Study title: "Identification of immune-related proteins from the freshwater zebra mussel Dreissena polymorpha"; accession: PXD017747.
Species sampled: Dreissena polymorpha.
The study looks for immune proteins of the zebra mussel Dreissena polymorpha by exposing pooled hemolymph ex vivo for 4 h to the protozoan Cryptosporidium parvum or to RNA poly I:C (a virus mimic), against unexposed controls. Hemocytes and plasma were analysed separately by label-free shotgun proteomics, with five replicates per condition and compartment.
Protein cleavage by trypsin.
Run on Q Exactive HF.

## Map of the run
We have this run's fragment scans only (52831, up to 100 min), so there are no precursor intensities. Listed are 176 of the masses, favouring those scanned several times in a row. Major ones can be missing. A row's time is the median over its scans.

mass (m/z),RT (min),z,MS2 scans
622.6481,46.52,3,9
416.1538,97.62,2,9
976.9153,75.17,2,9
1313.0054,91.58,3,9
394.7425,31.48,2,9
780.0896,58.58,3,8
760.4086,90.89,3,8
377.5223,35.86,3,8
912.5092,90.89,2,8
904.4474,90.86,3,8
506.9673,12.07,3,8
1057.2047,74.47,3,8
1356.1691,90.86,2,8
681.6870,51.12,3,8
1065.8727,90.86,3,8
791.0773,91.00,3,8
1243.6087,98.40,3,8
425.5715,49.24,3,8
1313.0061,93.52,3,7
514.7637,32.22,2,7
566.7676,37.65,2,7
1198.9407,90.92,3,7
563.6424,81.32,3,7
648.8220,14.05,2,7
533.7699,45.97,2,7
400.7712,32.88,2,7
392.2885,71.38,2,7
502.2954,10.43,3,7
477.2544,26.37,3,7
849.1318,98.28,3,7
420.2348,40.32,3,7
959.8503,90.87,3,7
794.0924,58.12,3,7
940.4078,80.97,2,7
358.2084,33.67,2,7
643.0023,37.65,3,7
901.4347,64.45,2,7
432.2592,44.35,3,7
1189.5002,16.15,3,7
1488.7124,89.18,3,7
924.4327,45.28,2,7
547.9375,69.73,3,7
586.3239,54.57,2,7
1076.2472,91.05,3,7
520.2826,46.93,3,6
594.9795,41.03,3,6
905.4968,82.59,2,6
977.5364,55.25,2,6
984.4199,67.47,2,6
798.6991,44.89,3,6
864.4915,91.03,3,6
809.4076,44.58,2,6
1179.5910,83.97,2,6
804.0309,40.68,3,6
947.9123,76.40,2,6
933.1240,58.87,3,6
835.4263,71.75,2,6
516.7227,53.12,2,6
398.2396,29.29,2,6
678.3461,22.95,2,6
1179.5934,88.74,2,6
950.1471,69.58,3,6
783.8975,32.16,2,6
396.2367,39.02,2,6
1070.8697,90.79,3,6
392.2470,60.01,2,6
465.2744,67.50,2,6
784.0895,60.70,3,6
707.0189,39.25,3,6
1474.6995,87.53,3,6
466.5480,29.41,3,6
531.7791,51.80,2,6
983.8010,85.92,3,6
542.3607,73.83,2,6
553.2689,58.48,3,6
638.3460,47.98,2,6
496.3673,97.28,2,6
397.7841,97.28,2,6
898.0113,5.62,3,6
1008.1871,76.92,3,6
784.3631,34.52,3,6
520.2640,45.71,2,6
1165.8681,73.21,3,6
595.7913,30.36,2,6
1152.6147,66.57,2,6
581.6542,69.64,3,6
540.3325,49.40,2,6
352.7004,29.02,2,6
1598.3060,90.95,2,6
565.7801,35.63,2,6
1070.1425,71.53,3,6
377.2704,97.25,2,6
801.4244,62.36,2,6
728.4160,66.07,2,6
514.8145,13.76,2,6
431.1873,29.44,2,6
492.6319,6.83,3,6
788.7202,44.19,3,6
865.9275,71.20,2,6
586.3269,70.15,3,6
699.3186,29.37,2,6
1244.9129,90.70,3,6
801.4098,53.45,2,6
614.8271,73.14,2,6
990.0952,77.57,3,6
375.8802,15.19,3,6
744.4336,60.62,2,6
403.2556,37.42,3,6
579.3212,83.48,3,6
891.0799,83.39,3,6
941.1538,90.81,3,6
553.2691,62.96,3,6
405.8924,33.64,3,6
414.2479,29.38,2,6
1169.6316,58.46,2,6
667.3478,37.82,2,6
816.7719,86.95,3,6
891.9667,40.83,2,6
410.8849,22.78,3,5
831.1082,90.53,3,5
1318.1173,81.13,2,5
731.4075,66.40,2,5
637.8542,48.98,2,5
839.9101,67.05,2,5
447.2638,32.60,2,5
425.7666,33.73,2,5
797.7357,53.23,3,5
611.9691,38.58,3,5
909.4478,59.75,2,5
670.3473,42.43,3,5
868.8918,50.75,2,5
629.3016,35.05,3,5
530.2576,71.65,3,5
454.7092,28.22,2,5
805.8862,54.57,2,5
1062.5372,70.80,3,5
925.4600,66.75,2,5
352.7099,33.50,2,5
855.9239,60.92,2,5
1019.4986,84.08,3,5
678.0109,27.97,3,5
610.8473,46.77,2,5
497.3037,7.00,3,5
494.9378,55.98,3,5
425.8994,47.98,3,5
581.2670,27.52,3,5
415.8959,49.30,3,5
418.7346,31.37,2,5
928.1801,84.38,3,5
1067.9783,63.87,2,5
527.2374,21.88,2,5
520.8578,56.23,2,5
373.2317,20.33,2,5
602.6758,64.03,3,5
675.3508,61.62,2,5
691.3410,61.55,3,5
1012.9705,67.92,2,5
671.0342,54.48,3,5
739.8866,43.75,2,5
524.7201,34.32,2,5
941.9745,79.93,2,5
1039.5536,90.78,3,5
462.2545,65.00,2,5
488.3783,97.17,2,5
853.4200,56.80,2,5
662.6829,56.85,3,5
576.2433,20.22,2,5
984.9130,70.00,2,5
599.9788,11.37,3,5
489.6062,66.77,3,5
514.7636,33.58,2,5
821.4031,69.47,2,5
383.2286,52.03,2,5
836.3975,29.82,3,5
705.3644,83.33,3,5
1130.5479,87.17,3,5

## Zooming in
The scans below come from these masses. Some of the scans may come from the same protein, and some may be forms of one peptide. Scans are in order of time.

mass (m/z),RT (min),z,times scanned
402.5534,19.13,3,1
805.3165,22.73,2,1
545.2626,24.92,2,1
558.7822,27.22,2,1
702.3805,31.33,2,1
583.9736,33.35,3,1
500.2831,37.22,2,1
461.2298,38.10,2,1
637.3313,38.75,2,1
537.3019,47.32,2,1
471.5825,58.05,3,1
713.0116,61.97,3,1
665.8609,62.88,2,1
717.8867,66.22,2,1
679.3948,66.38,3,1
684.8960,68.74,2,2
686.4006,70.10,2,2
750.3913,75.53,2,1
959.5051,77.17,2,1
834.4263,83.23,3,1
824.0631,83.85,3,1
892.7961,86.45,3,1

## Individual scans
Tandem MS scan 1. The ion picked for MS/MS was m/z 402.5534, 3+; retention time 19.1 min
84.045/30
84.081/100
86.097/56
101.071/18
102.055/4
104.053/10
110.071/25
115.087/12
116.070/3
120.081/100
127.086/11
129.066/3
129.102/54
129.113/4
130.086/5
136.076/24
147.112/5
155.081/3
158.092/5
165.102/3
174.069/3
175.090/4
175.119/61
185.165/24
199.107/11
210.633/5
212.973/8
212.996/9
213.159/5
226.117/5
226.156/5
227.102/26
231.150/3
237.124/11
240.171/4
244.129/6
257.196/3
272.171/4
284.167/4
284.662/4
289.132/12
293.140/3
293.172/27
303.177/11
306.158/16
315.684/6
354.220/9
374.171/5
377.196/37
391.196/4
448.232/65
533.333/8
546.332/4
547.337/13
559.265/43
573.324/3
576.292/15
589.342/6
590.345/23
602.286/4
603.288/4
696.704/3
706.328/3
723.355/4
Sequence: KKPEFQAAMR
Conf.: 99%
Not ruled out: none close
Marked peaks: K-NH3 immonium = 84.081; F immonium = 120.081; y4 = 448.232; y1 = 175.119; b2++ = 129.102; y5-NH3 = 559.265; y3 = 377.196; E-H2O immonium = 84.045; internal PE = 227.102; Q immonium = 101.071; y2 = 306.158; y5 = 576.292; y2-NH3 = 289.132; internal PE-CO = 199.107; M immonium = 104.053; b5++ = 315.684; internal PEF = 374.171; internal KP = 226.156; y1-NH3 = 158.092; E immonium = 102.055; R immonium = 129.113; y6 = 723.355; b2-NH3 = 240.171; y6-NH3 = 706.328; b2 = 257.196

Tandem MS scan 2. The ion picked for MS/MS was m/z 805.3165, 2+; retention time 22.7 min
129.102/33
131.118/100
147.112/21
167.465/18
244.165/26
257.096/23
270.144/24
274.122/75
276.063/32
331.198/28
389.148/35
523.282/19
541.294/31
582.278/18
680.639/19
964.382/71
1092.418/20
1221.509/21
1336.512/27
Sequence: LC(cam)DEQC(cam)PC(cam)ESSPK
Conf.: 99%
Not ruled out: none close
Marked peaks: b2 = 274.122; y8 = 964.382; b3 = 389.148; y1-H2O = 129.102; internal C(cam)D = 276.063; y3 = 331.198; y11 = 1336.512; y2 = 244.165; y1 = 147.112

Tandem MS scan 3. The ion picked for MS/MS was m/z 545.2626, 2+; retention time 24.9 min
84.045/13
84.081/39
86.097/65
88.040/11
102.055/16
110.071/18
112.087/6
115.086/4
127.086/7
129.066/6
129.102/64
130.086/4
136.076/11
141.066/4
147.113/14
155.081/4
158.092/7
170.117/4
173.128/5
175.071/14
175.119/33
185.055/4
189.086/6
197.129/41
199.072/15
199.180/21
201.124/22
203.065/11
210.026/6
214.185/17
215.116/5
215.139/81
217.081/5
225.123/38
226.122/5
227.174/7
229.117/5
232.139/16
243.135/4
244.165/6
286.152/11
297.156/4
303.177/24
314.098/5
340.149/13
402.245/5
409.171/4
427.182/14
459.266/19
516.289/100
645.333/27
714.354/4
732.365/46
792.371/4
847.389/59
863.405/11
Sequence: ELDSEGGVAGR
Conf.: 99%
Not ruled out: none close
Marked peaks: y6 = 516.289; a2 = 215.139; L/I immonium = 86.097; y9 = 847.389; y8 = 732.365; b2-H2O = 225.123; y1 = 175.119; y7 = 645.333; y3 = 303.177; internal LD-CO = 201.124; y5 = 459.266; a1 = 102.055; y2 = 232.139; internal SE-H2O = 199.072; internal DS-CO = 175.071; b4-H2O = 427.182; E-H2O immonium = 84.045; b3-H2O = 340.149; internal DS = 203.065; D immonium = 88.040; y3-NH3 = 286.152; y1-NH3 = 158.092; internal AG = 129.066; R-NH3 immonium = 112.087; internal SE-CO = 189.086; internal LD = 229.117; y2-NH3 = 215.116; internal SE = 217.081; y4 = 402.245; b2 = 243.135; y8-H2O = 714.354; internal DS-H2O = 185.055

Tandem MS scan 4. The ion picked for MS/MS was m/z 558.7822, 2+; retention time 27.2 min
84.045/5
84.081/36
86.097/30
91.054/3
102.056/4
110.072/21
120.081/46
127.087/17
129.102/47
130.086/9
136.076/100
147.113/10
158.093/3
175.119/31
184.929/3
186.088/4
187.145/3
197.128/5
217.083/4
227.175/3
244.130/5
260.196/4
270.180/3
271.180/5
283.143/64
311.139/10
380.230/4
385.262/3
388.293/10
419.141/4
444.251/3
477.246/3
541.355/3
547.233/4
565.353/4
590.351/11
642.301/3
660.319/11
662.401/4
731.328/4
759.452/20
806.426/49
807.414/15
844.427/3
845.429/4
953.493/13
Sequence: YFSESDKLK
Conf.: 99%
Not ruled out: none close
Marked peaks: Y immonium = 136.076; a2 = 283.143; y7 = 806.426; y1-H2O = 129.102; F immonium = 120.081; K-NH3 immonium = 84.081; L/I immonium = 86.097; y8 = 953.493; y5 = 590.351; y3 = 388.293; y1 = 147.113; b2 = 311.139; y1-NH3 = 130.086; E-H2O immonium = 84.045; internal DK = 244.130; y2 = 260.196; internal SESD = 419.141; E immonium = 102.056; internal SE = 217.083; y8++ = 477.246

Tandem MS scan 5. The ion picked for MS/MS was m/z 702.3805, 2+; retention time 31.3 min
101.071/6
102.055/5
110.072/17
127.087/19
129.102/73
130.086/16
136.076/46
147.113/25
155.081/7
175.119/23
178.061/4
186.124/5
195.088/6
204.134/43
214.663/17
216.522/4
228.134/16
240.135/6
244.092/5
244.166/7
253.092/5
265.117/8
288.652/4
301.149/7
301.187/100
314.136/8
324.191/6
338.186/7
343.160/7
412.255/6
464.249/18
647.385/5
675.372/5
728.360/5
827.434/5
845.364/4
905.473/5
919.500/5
Sequence: LNEKDQVIYPGK
Conf.: 99%
Not ruled out: none close
Marked peaks: y3 = 301.187; y1-H2O = 129.102; Y immonium = 136.076; y2 = 204.134; y1 = 147.113; internal PG-CO = 127.087; y4 = 464.249; b2 = 228.134; y1-NH3 = 130.086; internal PG = 155.081; internal DQV = 343.160; Q immonium = 101.071; internal NE = 244.092; b6 = 728.360; E immonium = 102.055; y8 = 919.500; y2-H2O = 186.124; b7 = 827.434

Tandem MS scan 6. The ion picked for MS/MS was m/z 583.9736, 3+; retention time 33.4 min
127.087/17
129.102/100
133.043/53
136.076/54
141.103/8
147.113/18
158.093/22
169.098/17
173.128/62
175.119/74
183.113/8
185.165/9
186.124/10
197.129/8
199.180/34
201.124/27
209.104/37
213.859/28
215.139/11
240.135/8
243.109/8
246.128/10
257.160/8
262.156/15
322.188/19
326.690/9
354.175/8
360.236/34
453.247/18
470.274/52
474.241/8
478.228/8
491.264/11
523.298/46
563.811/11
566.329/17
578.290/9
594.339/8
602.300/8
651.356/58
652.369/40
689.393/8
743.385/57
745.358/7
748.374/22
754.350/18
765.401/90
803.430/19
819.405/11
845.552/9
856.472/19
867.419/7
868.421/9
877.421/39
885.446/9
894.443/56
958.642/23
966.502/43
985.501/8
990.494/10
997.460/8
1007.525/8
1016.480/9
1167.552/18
Sequence: KGANVLC(cam)IENGAYGKR
Conf.: 99%
Not ruled out: none close
Marked peaks: y7 = 765.401; y1 = 175.119; y6 = 651.356; b7 = 743.385; y8 = 894.443; Y immonium = 136.076; C(cam) immonium = 133.043; b5 = 470.274; y4 = 523.298; y8-NH3 = 877.421; y3 = 360.236; y7-NH3 = 748.374; y1-NH3 = 158.093; b8 = 856.472; b5-NH3 = 453.247; y10 = 1167.552; b6-NH3 = 566.329; b2-NH3 = 169.098; y4++ = 262.156; y9-NH3 = 990.494; b2 = 186.124; prec-NH3+++ = 578.290; internal GAN = 243.109; y5 = 594.339; b4-NH3 = 354.175; b3 = 257.160; b3-NH3 = 240.135; y9 = 1007.525; b9 = 985.501

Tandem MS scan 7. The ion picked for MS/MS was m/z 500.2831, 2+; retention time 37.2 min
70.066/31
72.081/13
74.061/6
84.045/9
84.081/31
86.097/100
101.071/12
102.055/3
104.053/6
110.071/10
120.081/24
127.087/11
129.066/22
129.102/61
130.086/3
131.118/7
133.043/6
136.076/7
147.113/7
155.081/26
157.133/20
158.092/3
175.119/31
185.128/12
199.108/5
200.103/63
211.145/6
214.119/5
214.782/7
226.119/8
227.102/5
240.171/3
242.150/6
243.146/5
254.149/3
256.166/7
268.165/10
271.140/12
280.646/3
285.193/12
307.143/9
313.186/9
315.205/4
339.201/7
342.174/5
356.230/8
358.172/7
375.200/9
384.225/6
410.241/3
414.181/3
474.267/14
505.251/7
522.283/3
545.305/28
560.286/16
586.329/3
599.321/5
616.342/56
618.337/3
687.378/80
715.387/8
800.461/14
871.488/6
Sequence: GAALAAAVAER
Conf.: 99%
Not ruled out: none close
Marked peaks: L/I immonium = 86.097; y7 = 687.378; b3 = 200.103; y6 = 616.342; y1 = 175.119; y5 = 545.305; b2 = 129.066; internal AL-CO = 157.133; y8 = 800.461; y4 = 474.267; V immonium = 72.081; a2 = 101.071; a4 = 285.193; internal AL = 185.128; E-H2O immonium = 84.045; b4 = 313.186; y3 = 375.200; a5 = 356.230; y3-NH3 = 358.172; internal AAL = 256.166; internal AAV = 242.150; b5 = 384.225; internal AAA = 214.119; y1-NH3 = 158.092; E immonium = 102.055

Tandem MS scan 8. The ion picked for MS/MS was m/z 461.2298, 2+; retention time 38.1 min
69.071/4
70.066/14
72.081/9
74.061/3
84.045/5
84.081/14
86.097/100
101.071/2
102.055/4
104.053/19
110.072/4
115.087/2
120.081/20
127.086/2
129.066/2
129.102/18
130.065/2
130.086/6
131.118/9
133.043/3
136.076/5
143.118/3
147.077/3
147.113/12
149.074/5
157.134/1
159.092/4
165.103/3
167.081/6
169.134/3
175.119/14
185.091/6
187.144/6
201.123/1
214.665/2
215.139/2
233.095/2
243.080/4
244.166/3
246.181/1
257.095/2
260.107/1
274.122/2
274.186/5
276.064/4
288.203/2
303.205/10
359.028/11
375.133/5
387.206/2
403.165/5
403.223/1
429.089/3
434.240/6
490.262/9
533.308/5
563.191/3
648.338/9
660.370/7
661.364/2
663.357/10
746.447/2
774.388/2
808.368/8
Sequence: IC(cam)DVMGVK
Conf.: 99%
Not ruled out: none close
Marked peaks: L/I immonium = 86.097; M immonium = 104.053; y1-H2O = 129.102; K-NH3 immonium = 84.081; y1 = 147.113; y3 = 303.205; V immonium = 72.081; y6 = 648.338; y7 = 808.368; y4 = 434.240; y1-NH3 = 130.086; internal C(cam)DV = 375.133; y5 = 533.308; internal DVMG = 403.165; internal C(cam)D = 276.064; C(cam) immonium = 133.043; internal VMGV = 387.206; b2 = 274.122; y2 = 246.181

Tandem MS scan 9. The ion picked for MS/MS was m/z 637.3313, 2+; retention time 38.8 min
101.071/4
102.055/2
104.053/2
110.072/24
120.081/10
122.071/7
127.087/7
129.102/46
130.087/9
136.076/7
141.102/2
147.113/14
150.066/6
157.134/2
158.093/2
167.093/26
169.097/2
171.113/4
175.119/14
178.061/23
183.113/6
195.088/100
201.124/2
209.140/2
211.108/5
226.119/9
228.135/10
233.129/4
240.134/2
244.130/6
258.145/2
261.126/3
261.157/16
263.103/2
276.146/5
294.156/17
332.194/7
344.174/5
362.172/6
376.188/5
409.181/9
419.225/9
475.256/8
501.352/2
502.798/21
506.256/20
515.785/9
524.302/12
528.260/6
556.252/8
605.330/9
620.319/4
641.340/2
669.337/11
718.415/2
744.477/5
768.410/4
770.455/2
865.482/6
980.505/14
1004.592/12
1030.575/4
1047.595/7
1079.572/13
Sequence: GHVDFLVSSANK
Conf.: 99%
Not ruled out: none close
Marked peaks: b2 = 195.088; y1-H2O = 129.102; a2 = 167.093; H immonium = 110.072; y5 = 506.256; b3 = 294.156; y2 = 261.157; y9 = 980.505; y1 = 147.113; y10 = 1079.572; b6 = 669.337; F immonium = 120.081; y1-NH3 = 130.087; y6 = 605.330; y4 = 419.225; b4 = 409.181; b5 = 556.252; internal VDFL = 475.256; y3 = 332.194; y8 = 865.482; y2-NH3 = 244.130; a5 = 528.260; internal VDF = 362.172; internal DFL = 376.188; b3-H2O = 276.146; b7 = 768.410; internal DF = 263.103; y7 = 718.415; a6 = 641.340

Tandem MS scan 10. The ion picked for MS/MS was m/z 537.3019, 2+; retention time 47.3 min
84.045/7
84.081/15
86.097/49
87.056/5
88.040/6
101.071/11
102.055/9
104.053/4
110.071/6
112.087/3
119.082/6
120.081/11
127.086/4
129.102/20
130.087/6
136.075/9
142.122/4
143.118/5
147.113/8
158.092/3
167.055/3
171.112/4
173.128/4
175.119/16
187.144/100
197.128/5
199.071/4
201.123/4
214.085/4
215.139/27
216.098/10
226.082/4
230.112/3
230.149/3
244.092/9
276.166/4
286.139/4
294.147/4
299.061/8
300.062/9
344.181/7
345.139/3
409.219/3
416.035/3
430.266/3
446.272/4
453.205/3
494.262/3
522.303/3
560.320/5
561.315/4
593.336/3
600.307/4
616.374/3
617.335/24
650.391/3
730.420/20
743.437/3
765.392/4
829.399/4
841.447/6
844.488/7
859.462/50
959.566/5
Sequence: TIELGNGLTR
Conf.: 99%
Not ruled out: none close
Marked peaks: a2 = 187.144; y8 = 859.462; L/I immonium = 86.097; b2 = 215.139; y6 = 617.335; y7 = 730.420; y1 = 175.119; E immonium = 102.055; b3 = 344.181; E-H2O immonium = 84.045; y8-H2O = 841.447; internal LG-CO = 143.118; b2-H2O = 197.128; N immonium = 87.056; y5 = 560.320; y4 = 446.272; internal LG = 171.112; y6-NH3 = 600.307; y2 = 276.166; R-NH3 immonium = 112.087; y1-NH3 = 158.092

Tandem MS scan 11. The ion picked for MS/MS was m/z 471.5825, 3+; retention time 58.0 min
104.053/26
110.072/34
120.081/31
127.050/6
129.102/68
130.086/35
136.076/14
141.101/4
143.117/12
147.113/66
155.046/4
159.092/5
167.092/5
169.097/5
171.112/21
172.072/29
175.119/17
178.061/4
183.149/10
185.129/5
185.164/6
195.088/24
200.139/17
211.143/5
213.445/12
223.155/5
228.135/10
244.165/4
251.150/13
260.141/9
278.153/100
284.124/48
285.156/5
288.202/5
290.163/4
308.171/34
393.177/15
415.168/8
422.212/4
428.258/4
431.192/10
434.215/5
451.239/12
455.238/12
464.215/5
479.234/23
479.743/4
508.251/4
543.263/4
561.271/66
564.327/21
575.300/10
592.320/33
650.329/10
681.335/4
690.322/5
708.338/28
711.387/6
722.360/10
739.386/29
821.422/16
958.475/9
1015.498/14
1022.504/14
Sequence: IGNIGHLFPADMK
Conf.: 99%
Not ruled out: none close
Marked peaks: y2 = 278.153; y1-H2O = 129.102; y5 = 561.271; y1 = 147.113; internal PAD = 284.124; y1-NH3 = 130.086; internal IGH = 308.171; H immonium = 110.072; b6 = 592.320; F immonium = 120.081; internal GN = 172.072; y6 = 708.338; M immonium = 104.053; internal GH = 195.088; a6 = 564.327; b2 = 171.112; internal NI-CO = 200.139; y7 = 821.422; y3 = 393.177; y9 = 1015.498; internal HL = 251.150; internal GHLF = 455.238; a2 = 143.117; internal NI = 228.135; internal FPAD = 431.192; y12++ = 650.329; y8 = 958.475; y2-H2O = 260.141; y6-H2O = 690.322; internal GH-CO = 167.092; b3 = 285.156; internal HL-CO = 223.155; internal PA = 169.097; y4 = 464.215; y5-H2O = 543.263; internal NIGH = 422.212; internal PA-CO = 141.101; y8++ = 479.743; y9++ = 508.251

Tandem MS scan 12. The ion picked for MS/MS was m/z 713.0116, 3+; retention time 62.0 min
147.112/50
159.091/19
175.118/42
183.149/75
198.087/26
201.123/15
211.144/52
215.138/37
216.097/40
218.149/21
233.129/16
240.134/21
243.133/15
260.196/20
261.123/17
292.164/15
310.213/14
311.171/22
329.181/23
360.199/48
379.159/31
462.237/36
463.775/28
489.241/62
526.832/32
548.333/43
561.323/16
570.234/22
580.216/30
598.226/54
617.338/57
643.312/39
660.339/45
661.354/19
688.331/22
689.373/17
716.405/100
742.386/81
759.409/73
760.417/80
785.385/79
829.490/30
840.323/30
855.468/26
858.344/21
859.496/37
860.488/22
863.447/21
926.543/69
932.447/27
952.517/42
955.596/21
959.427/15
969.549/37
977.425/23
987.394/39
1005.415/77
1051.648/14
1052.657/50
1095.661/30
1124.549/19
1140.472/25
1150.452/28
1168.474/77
Sequence: EAMEHPYFYPIVK(carb)EQGR
Conf.: 90%
Not ruled out: none close
Marked peaks: y6-NH3 = 742.386; b8 = 1005.415; b9 = 1168.474; y6 = 759.409; y4 = 489.241; b5 = 598.226; y3 = 360.199; y5 = 660.339; y1 = 175.118; y8-NH3 = 952.517; b8-H2O = 987.394; y5-NH3 = 643.312; y8 = 969.549; b5-H2O = 580.216; b7-H2O = 840.323; b9-H2O = 1150.452; y7-NH3 = 855.468; a9 = 1140.472; a5 = 570.234; b7 = 858.344; internal PIV = 310.213

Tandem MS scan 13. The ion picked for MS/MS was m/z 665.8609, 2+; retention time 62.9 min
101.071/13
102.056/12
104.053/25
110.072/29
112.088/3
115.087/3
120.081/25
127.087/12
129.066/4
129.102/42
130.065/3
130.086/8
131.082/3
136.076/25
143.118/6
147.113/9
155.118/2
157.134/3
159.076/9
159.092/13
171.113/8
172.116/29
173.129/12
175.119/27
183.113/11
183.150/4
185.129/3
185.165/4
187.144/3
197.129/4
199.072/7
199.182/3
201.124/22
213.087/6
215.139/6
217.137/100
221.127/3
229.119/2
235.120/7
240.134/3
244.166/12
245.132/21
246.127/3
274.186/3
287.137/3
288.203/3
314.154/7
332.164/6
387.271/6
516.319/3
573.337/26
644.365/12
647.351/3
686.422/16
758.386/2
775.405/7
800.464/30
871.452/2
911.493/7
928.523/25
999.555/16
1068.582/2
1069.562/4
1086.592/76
Sequence: MISAQNLGEIVR
Conf.: 99%
Not ruled out: none close
Marked peaks: a2 = 217.137; y10 = 1086.592; y7 = 800.464; y1 = 175.119; y5 = 573.337; M immonium = 104.053; y8 = 928.523; internal IS = 201.124; b2 = 245.132; y9 = 999.555; y6 = 686.422; Q immonium = 101.071; internal IS-CO = 173.129; E immonium = 102.056; internal IS-H2O = 183.113; internal SA = 159.076; internal LG = 171.113; y8-NH3 = 911.493; b3-H2O = 314.154; internal LG-CO = 143.118; y3 = 387.271; b3 = 332.164; y10-NH3 = 1069.562; y2 = 274.186; internal SA-CO = 131.082; R-NH3 immonium = 112.088; internal SAQ = 287.137; y4 = 516.319; b7 = 758.386; y10-H2O = 1068.582

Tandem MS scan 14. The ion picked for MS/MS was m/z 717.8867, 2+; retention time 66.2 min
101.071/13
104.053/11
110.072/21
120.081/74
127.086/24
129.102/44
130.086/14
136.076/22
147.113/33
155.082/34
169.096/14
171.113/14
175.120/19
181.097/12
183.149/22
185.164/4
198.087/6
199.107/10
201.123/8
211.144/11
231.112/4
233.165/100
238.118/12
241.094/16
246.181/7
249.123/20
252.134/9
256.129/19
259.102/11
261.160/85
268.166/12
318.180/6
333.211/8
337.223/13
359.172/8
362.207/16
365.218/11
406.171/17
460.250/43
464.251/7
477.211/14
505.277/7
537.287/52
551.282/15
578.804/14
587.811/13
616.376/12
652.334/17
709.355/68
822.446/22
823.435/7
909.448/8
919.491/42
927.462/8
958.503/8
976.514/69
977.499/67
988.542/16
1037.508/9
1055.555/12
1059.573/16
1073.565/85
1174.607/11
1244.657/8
Sequence: LFTPGPLGTSMSVK
Conf.: 99%
Not ruled out: none close
Marked peaks: a2 = 233.165; y11 = 1073.565; b2 = 261.160; F immonium = 120.081; y10 = 976.514; y7 = 709.355; y11++ = 537.287; y1-H2O = 129.102; y9++ = 460.250; y9 = 919.491; internal PG = 155.082; y1 = 147.113; internal PG-CO = 127.086; y8 = 822.446; internal PL-CO = 183.149; internal FT = 249.123; internal TPG = 256.129; y6 = 652.334; b3 = 362.207; y5 = 551.282; y1-NH3 = 130.086; y12-H2O++ = 578.804; internal LG = 171.113; y12++ = 587.811; internal TPG-H2O = 238.118; internal TP-H2O = 181.097; y11-H2O = 1055.555; internal GPL = 268.166; internal PL = 211.144; y12 = 1174.607; M immonium = 104.053; internal PGPL = 365.218; internal TP = 199.107; internal PGP = 252.134; y3 = 333.211; y10-H2O = 958.503; y2 = 246.181; y4 = 464.251; internal FT-H2O = 231.112

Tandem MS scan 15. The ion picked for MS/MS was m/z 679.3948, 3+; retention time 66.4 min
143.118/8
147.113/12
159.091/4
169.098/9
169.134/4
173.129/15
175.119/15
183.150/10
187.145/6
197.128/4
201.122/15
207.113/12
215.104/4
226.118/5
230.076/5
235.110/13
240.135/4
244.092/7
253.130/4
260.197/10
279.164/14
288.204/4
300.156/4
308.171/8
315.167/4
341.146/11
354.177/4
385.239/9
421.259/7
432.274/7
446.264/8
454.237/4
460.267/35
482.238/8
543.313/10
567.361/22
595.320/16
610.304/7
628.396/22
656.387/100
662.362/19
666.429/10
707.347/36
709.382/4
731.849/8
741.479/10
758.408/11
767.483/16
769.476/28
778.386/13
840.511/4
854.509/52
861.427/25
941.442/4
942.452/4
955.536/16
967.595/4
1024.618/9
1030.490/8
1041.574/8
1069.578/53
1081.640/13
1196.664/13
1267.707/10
Sequence: RFGVPVIADGGISTVGHIIK
Conf.: 99%
Not ruled out: none close
Marked peaks: b6 = 656.387; b11 = 1069.578; y8 = 854.509; b4 = 460.267; b7 = 769.476; y5 = 567.361; a6 = 628.396; b9 = 955.536; y7 = 767.483; internal IS = 201.122; internal IS-CO = 173.129; b5++ = 279.164; y11 = 1081.640; y12 = 1196.664; y1 = 147.113; y6 = 666.429; a7 = 741.479; y2 = 260.197; y13 = 1267.707; y10 = 1024.618; b7++ = 385.239; internal GHI = 308.171; a4 = 432.274; internal ADG = 244.092; internal GHII = 421.259; y3++ = 187.145; internal DGG = 230.076; y9 = 967.595; b8 = 840.511; internal VP = 197.128; internal IAD = 300.156; internal VP-CO = 169.134; internal GGIS = 315.167

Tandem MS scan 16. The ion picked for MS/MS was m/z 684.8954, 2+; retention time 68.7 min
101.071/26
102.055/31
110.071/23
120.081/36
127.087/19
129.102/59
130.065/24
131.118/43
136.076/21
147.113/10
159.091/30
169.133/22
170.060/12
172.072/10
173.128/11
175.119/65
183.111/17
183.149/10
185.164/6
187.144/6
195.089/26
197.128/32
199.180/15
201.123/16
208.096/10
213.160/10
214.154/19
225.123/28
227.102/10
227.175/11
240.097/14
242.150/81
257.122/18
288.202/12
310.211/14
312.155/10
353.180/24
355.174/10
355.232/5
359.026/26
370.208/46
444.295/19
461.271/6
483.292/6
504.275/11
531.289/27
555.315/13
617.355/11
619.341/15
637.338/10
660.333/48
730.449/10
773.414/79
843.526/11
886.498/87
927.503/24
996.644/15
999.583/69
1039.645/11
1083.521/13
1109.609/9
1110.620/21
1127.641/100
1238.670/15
Sequence: IQQLLLENLER
Conf.: 99%
Not ruled out: none close
Marked peaks: y9 = 1127.641; y7 = 886.498; b2 = 242.150; y6 = 773.414; y8 = 999.583; y1 = 175.119; y5 = 660.333; b3 = 370.208; E immonium = 102.055; b2-NH3 = 225.123; y4 = 531.289; Q immonium = 101.071; b3-NH3 = 353.180; y9-NH3 = 1110.620; a2 = 214.154; internal QQ = 257.122; internal LL-CO = 199.180; y10-NH3 = 1238.670; y9-H2O++ = 555.315; internal LL = 227.175; b4 = 483.292; internal QLL = 355.232

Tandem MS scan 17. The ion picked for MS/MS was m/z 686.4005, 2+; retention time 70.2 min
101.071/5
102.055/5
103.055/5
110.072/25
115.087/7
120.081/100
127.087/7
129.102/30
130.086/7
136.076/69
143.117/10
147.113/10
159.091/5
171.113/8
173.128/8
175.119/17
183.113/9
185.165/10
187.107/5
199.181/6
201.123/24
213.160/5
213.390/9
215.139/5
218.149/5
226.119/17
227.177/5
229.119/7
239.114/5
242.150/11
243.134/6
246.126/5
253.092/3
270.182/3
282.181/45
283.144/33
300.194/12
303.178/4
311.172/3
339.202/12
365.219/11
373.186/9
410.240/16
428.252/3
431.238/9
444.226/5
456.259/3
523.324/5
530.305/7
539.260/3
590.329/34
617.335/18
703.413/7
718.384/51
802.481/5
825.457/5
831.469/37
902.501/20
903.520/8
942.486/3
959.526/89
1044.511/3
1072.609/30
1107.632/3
Sequence: unidentified

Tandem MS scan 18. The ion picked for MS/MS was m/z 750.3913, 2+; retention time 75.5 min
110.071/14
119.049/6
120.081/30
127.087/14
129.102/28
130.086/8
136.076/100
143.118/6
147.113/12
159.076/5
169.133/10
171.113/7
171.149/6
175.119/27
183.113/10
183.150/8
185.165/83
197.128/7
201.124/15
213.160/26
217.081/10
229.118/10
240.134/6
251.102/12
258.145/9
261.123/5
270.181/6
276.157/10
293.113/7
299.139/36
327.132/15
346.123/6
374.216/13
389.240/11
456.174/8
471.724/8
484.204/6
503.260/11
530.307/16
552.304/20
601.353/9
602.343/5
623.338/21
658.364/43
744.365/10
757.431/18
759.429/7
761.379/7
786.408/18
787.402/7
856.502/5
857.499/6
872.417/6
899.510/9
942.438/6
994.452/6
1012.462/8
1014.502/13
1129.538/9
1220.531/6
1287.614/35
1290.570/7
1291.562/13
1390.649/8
Sequence: VLGTDDLYAYIEK
Conf.: 90%
Not ruled out: none close
Marked peaks: Y immonium = 136.076; a2 = 185.165; y11 = 1287.614; y1-H2O = 129.102; b2 = 213.160; y5 = 623.338; y4 = 552.304; y6 = 786.408; internal DL-CO = 201.124; y8 = 1014.502; y1 = 147.113; y3 = 389.240; internal TD = 217.081; internal DL = 229.118; y2 = 276.157; y9 = 1129.538; y2-H2O = 258.145; y1-NH3 = 130.086; internal LG = 171.113; b3 = 270.181; internal LG-CO = 143.118; internal GT = 159.076
Probably mixed in: DYPVIDHTYDAVVVGAGGAGLR [z=3] - y1 = 175.119; y6 = 530.307; y8 = 658.364; y9 = 757.431; y10 = 856.502; b11 = 1290.570

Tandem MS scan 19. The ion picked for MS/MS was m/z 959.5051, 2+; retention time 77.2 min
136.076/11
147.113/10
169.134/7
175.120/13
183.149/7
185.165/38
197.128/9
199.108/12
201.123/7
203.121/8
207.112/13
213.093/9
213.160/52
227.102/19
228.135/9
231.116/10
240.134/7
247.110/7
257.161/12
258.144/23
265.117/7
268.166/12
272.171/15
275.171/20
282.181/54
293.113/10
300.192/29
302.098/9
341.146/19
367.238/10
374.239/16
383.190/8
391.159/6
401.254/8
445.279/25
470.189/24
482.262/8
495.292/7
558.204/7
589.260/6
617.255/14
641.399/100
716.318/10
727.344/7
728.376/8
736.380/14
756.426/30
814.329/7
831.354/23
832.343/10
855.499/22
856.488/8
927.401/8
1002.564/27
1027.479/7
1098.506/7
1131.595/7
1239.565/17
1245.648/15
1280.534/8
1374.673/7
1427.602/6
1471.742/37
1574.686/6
Sequence: VLSFPENEFVDPVAVQK
Conf.: 99%
Not ruled out: none close
Marked peaks: y6 = 641.399; b3-H2O = 282.181; b2 = 213.160; a2 = 185.165; y13 = 1471.742; y7 = 756.426; b3 = 300.192; y9 = 1002.564; y4 = 445.279; internal PENE = 470.189; y2-NH3 = 258.144; y8 = 855.499; y2 = 275.171; internal PE = 227.102; internal PEN = 341.146; y3 = 374.239; y11 = 1245.648; y13++ = 736.380; internal PENEF = 617.255; y2-H2O = 257.161; internal PE-CO = 199.108; internal PVA = 268.166; y1 = 147.113; internal PV = 197.128; internal VQ = 228.135; internal PVAVQ = 495.292; internal PV-CO = 169.134; internal LS = 201.123; b12 = 1374.673; y10 = 1131.595; internal NEF = 391.159

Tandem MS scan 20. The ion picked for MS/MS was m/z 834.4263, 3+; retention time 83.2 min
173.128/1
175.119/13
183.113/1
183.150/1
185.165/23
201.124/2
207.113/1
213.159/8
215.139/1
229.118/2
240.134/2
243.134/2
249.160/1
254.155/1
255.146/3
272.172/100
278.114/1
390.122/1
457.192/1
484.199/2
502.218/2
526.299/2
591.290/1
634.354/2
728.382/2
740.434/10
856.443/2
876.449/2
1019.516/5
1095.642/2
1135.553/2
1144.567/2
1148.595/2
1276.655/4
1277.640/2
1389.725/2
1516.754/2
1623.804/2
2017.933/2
Sequence: VLGTDDLYAYIEKYQIDLDPR via the M+1 peak
Conf.: 90%
Not ruled out: none close
Marked peaks: y2 = 272.172; a2 = 185.165; y1 = 175.119; b2 = 213.159; y8 = 1019.516; y10 = 1276.655; y2-NH3 = 255.146; y7 = 856.443; internal DL-CO = 201.124; y19-H2O++ = 1135.553; y19++ = 1144.567; internal IE = 243.134; y11 = 1389.725; internal DL = 229.118; internal IE-CO = 215.139

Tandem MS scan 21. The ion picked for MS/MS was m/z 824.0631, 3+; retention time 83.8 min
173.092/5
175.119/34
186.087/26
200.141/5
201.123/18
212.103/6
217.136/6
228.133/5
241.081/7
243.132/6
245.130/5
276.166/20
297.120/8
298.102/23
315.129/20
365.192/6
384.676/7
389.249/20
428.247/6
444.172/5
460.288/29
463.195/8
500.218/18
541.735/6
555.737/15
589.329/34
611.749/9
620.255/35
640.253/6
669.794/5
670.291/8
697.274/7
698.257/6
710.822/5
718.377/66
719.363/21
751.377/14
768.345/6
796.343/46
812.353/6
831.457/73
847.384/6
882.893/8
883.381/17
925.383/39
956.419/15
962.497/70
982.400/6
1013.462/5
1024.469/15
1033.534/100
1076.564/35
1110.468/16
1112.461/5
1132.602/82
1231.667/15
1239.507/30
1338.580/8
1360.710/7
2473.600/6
Sequence: NLHC(cam)DGVEGQEVVAMLEEAITR
Conf.: 99%
Not ruled out: none close
Marked peaks: y9 = 1033.534; y10 = 1132.602; y7 = 831.457; y8 = 962.497; y6 = 718.377; b7 = 796.343; b8 = 925.383; b11++ = 620.255; y1 = 175.119; y5 = 589.329; b11 = 1239.507; y4 = 460.288; internal GQ = 186.087; y2 = 276.166; y3 = 389.249; internal EGQ = 315.129; b10 = 1110.468; b10++ = 555.737; y11 = 1231.667; b11-NH3++ = 611.749; internal EGQ-H2O = 297.120; b8++ = 463.195; b12++ isotope = 670.291; b12 = 1338.580; b6 = 697.274; y12 = 1360.710; b9 = 982.400; b5 = 640.253; internal ML-CO = 217.136; a7 = 768.345; internal LE = 243.132; b3 = 365.192; b12++ = 669.794; b13-NH3++ = 710.822; internal EGQE = 444.172; a2 = 200.141; b2 = 228.133; internal ML = 245.130

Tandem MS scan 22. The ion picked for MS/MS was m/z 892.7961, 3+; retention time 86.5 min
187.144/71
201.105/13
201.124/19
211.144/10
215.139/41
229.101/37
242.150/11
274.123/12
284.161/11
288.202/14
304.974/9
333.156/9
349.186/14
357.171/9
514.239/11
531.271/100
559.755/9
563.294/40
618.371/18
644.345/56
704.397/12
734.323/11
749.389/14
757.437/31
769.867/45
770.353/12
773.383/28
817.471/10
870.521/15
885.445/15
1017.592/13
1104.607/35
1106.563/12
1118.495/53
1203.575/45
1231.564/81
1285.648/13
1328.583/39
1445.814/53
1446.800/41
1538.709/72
Sequence: RLESSAEC(cam)QGLPMISFLLLPMQR
Conf.: 90%
Not ruled out: none close
Marked peaks: y4 = 531.271; b11 = 1231.564; b6 = 644.345; b10 = 1118.495; y12 = 1445.814; a11 = 1203.575; internal PM = 229.101; y9 = 1104.607; y6 = 757.437; b7 = 773.383; internal IS = 201.124; y7 = 870.521; y8 = 1017.592; internal PM-CO = 201.105; y4-NH3 = 514.239; internal LP = 211.144; b10++ = 559.755

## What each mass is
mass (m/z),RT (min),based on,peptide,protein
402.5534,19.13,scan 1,KKPEFQAAMR,Uncharacterized protein (A0A9D4GVG5)
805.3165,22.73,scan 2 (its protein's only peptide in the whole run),LC(cam)DEQC(cam)PC(cam)ESSPK,Sarcoplasmic reticulum histidine-rich calcium-binding protein-like (A0A9D4L9G4) (rests on one peptide)
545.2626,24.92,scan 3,ELDSEGGVAGR,Alanine--glyoxylate aminotransferase (A0A9D4KY91)
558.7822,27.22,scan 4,YFSESDKLK,IMP dehydrogenase/GMP reductase domain-containing protein (A0A9D4GLV9)
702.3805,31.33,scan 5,LNEKDQVIYPGK,Alanine--glyoxylate aminotransferase (A0A9D4KY91)
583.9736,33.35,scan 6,KGANVLC(cam)IENGAYGKR,Alanine--glyoxylate aminotransferase (A0A9D4KY91)
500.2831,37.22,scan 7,GAALAAAVAER,Phosphotransferase (A0A9D3YWT8)
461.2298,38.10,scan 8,IC(cam)DVMGVK,Alanine--glyoxylate aminotransferase (A0A9D4KY91)
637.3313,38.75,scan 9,GHVDFLVSSANK,Alanine--glyoxylate aminotransferase (A0A9D4KY91)
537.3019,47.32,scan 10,TIELGNGLTR,Fumarylacetoacetase (A0A9D4EQU1)
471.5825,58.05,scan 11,IGNIGHLFPADMK,Alanine--glyoxylate aminotransferase (A0A9D4KY91)
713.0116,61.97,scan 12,EAMEHPYFYPIVK(carb)EQGR,non-specific serine/threonine protein kinase (A0A9D4EC00)
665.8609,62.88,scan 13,MISAQNLGEIVR,Phosphotransferase (A0A9D3YWT8)
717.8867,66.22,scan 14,LFTPGPLGTSMSVK,Alanine--glyoxylate aminotransferase (A0A9D4KY91)
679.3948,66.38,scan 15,RFGVPVIADGGISTVGHIIK,IMP dehydrogenase/GMP reductase domain-containing protein (A0A9D4GLV9)
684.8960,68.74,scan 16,IQQLLLENLER,Phosphotransferase (A0A9D3YWT8)
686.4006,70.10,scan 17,unlabelled,-
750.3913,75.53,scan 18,VLGTDDLYAYIEK,non-specific serine/threonine protein kinase (A0A9D4EC00)
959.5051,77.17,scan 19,VLSFPENEFVDPVAVQK,Alanine--glyoxylate aminotransferase (A0A9D4KY91)
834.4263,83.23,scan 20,VLGTDDLYAYIEKYQIDLDPR via the M+1 peak,non-specific serine/threonine protein kinase (A0A9D4EC00)
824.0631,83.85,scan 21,NLHC(cam)DGVEGQEVVAMLEEAITR,Phosphotransferase (A0A9D3YWT8)
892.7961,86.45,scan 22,RLESSAEC(cam)QGLPMISFLLLPMQR,Uncharacterized protein (A0A9D4GVG5)

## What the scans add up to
- Scans 1 and 22: 2 peptides of Uncharacterized protein (DPMN_124367, A0A9D4GVG5). These scans cover residues 261-293 of its 589 residues.
- Scans 3, 5, 6, 8, 9, 11, 14 and 19: 8 peptides of Alanine--glyoxylate aminotransferase (DPMN_090540, A0A9D4KY91). These scans cover residues 41-54, 114-129, 133-140, 143-159, 219-230, 293-303, 356-367 and 376-388 of its 408 residues.
- Scans 4 and 15: 2 peptides of IMP dehydrogenase/GMP reductase domain-containing protein (DPMN_121150, A0A9D4GLV9). These scans cover residues 149-168 and 223-231 of its 307 residues.
- Scans 7, 13, 16 and 21: 4 peptides of Phosphotransferase (DPMN_066705, A0A9D3YWT8). These scans cover residues 98-108, 233-254, 358-369 and 511-521 of its 573 residues.
- Scans 12, 18 and 20: 3 peptides of non-specific serine/threonine protein kinase (DPMN_177961, A0A9D4EC00). These scans cover residues 191-211 and 260-276 of its 302 residues.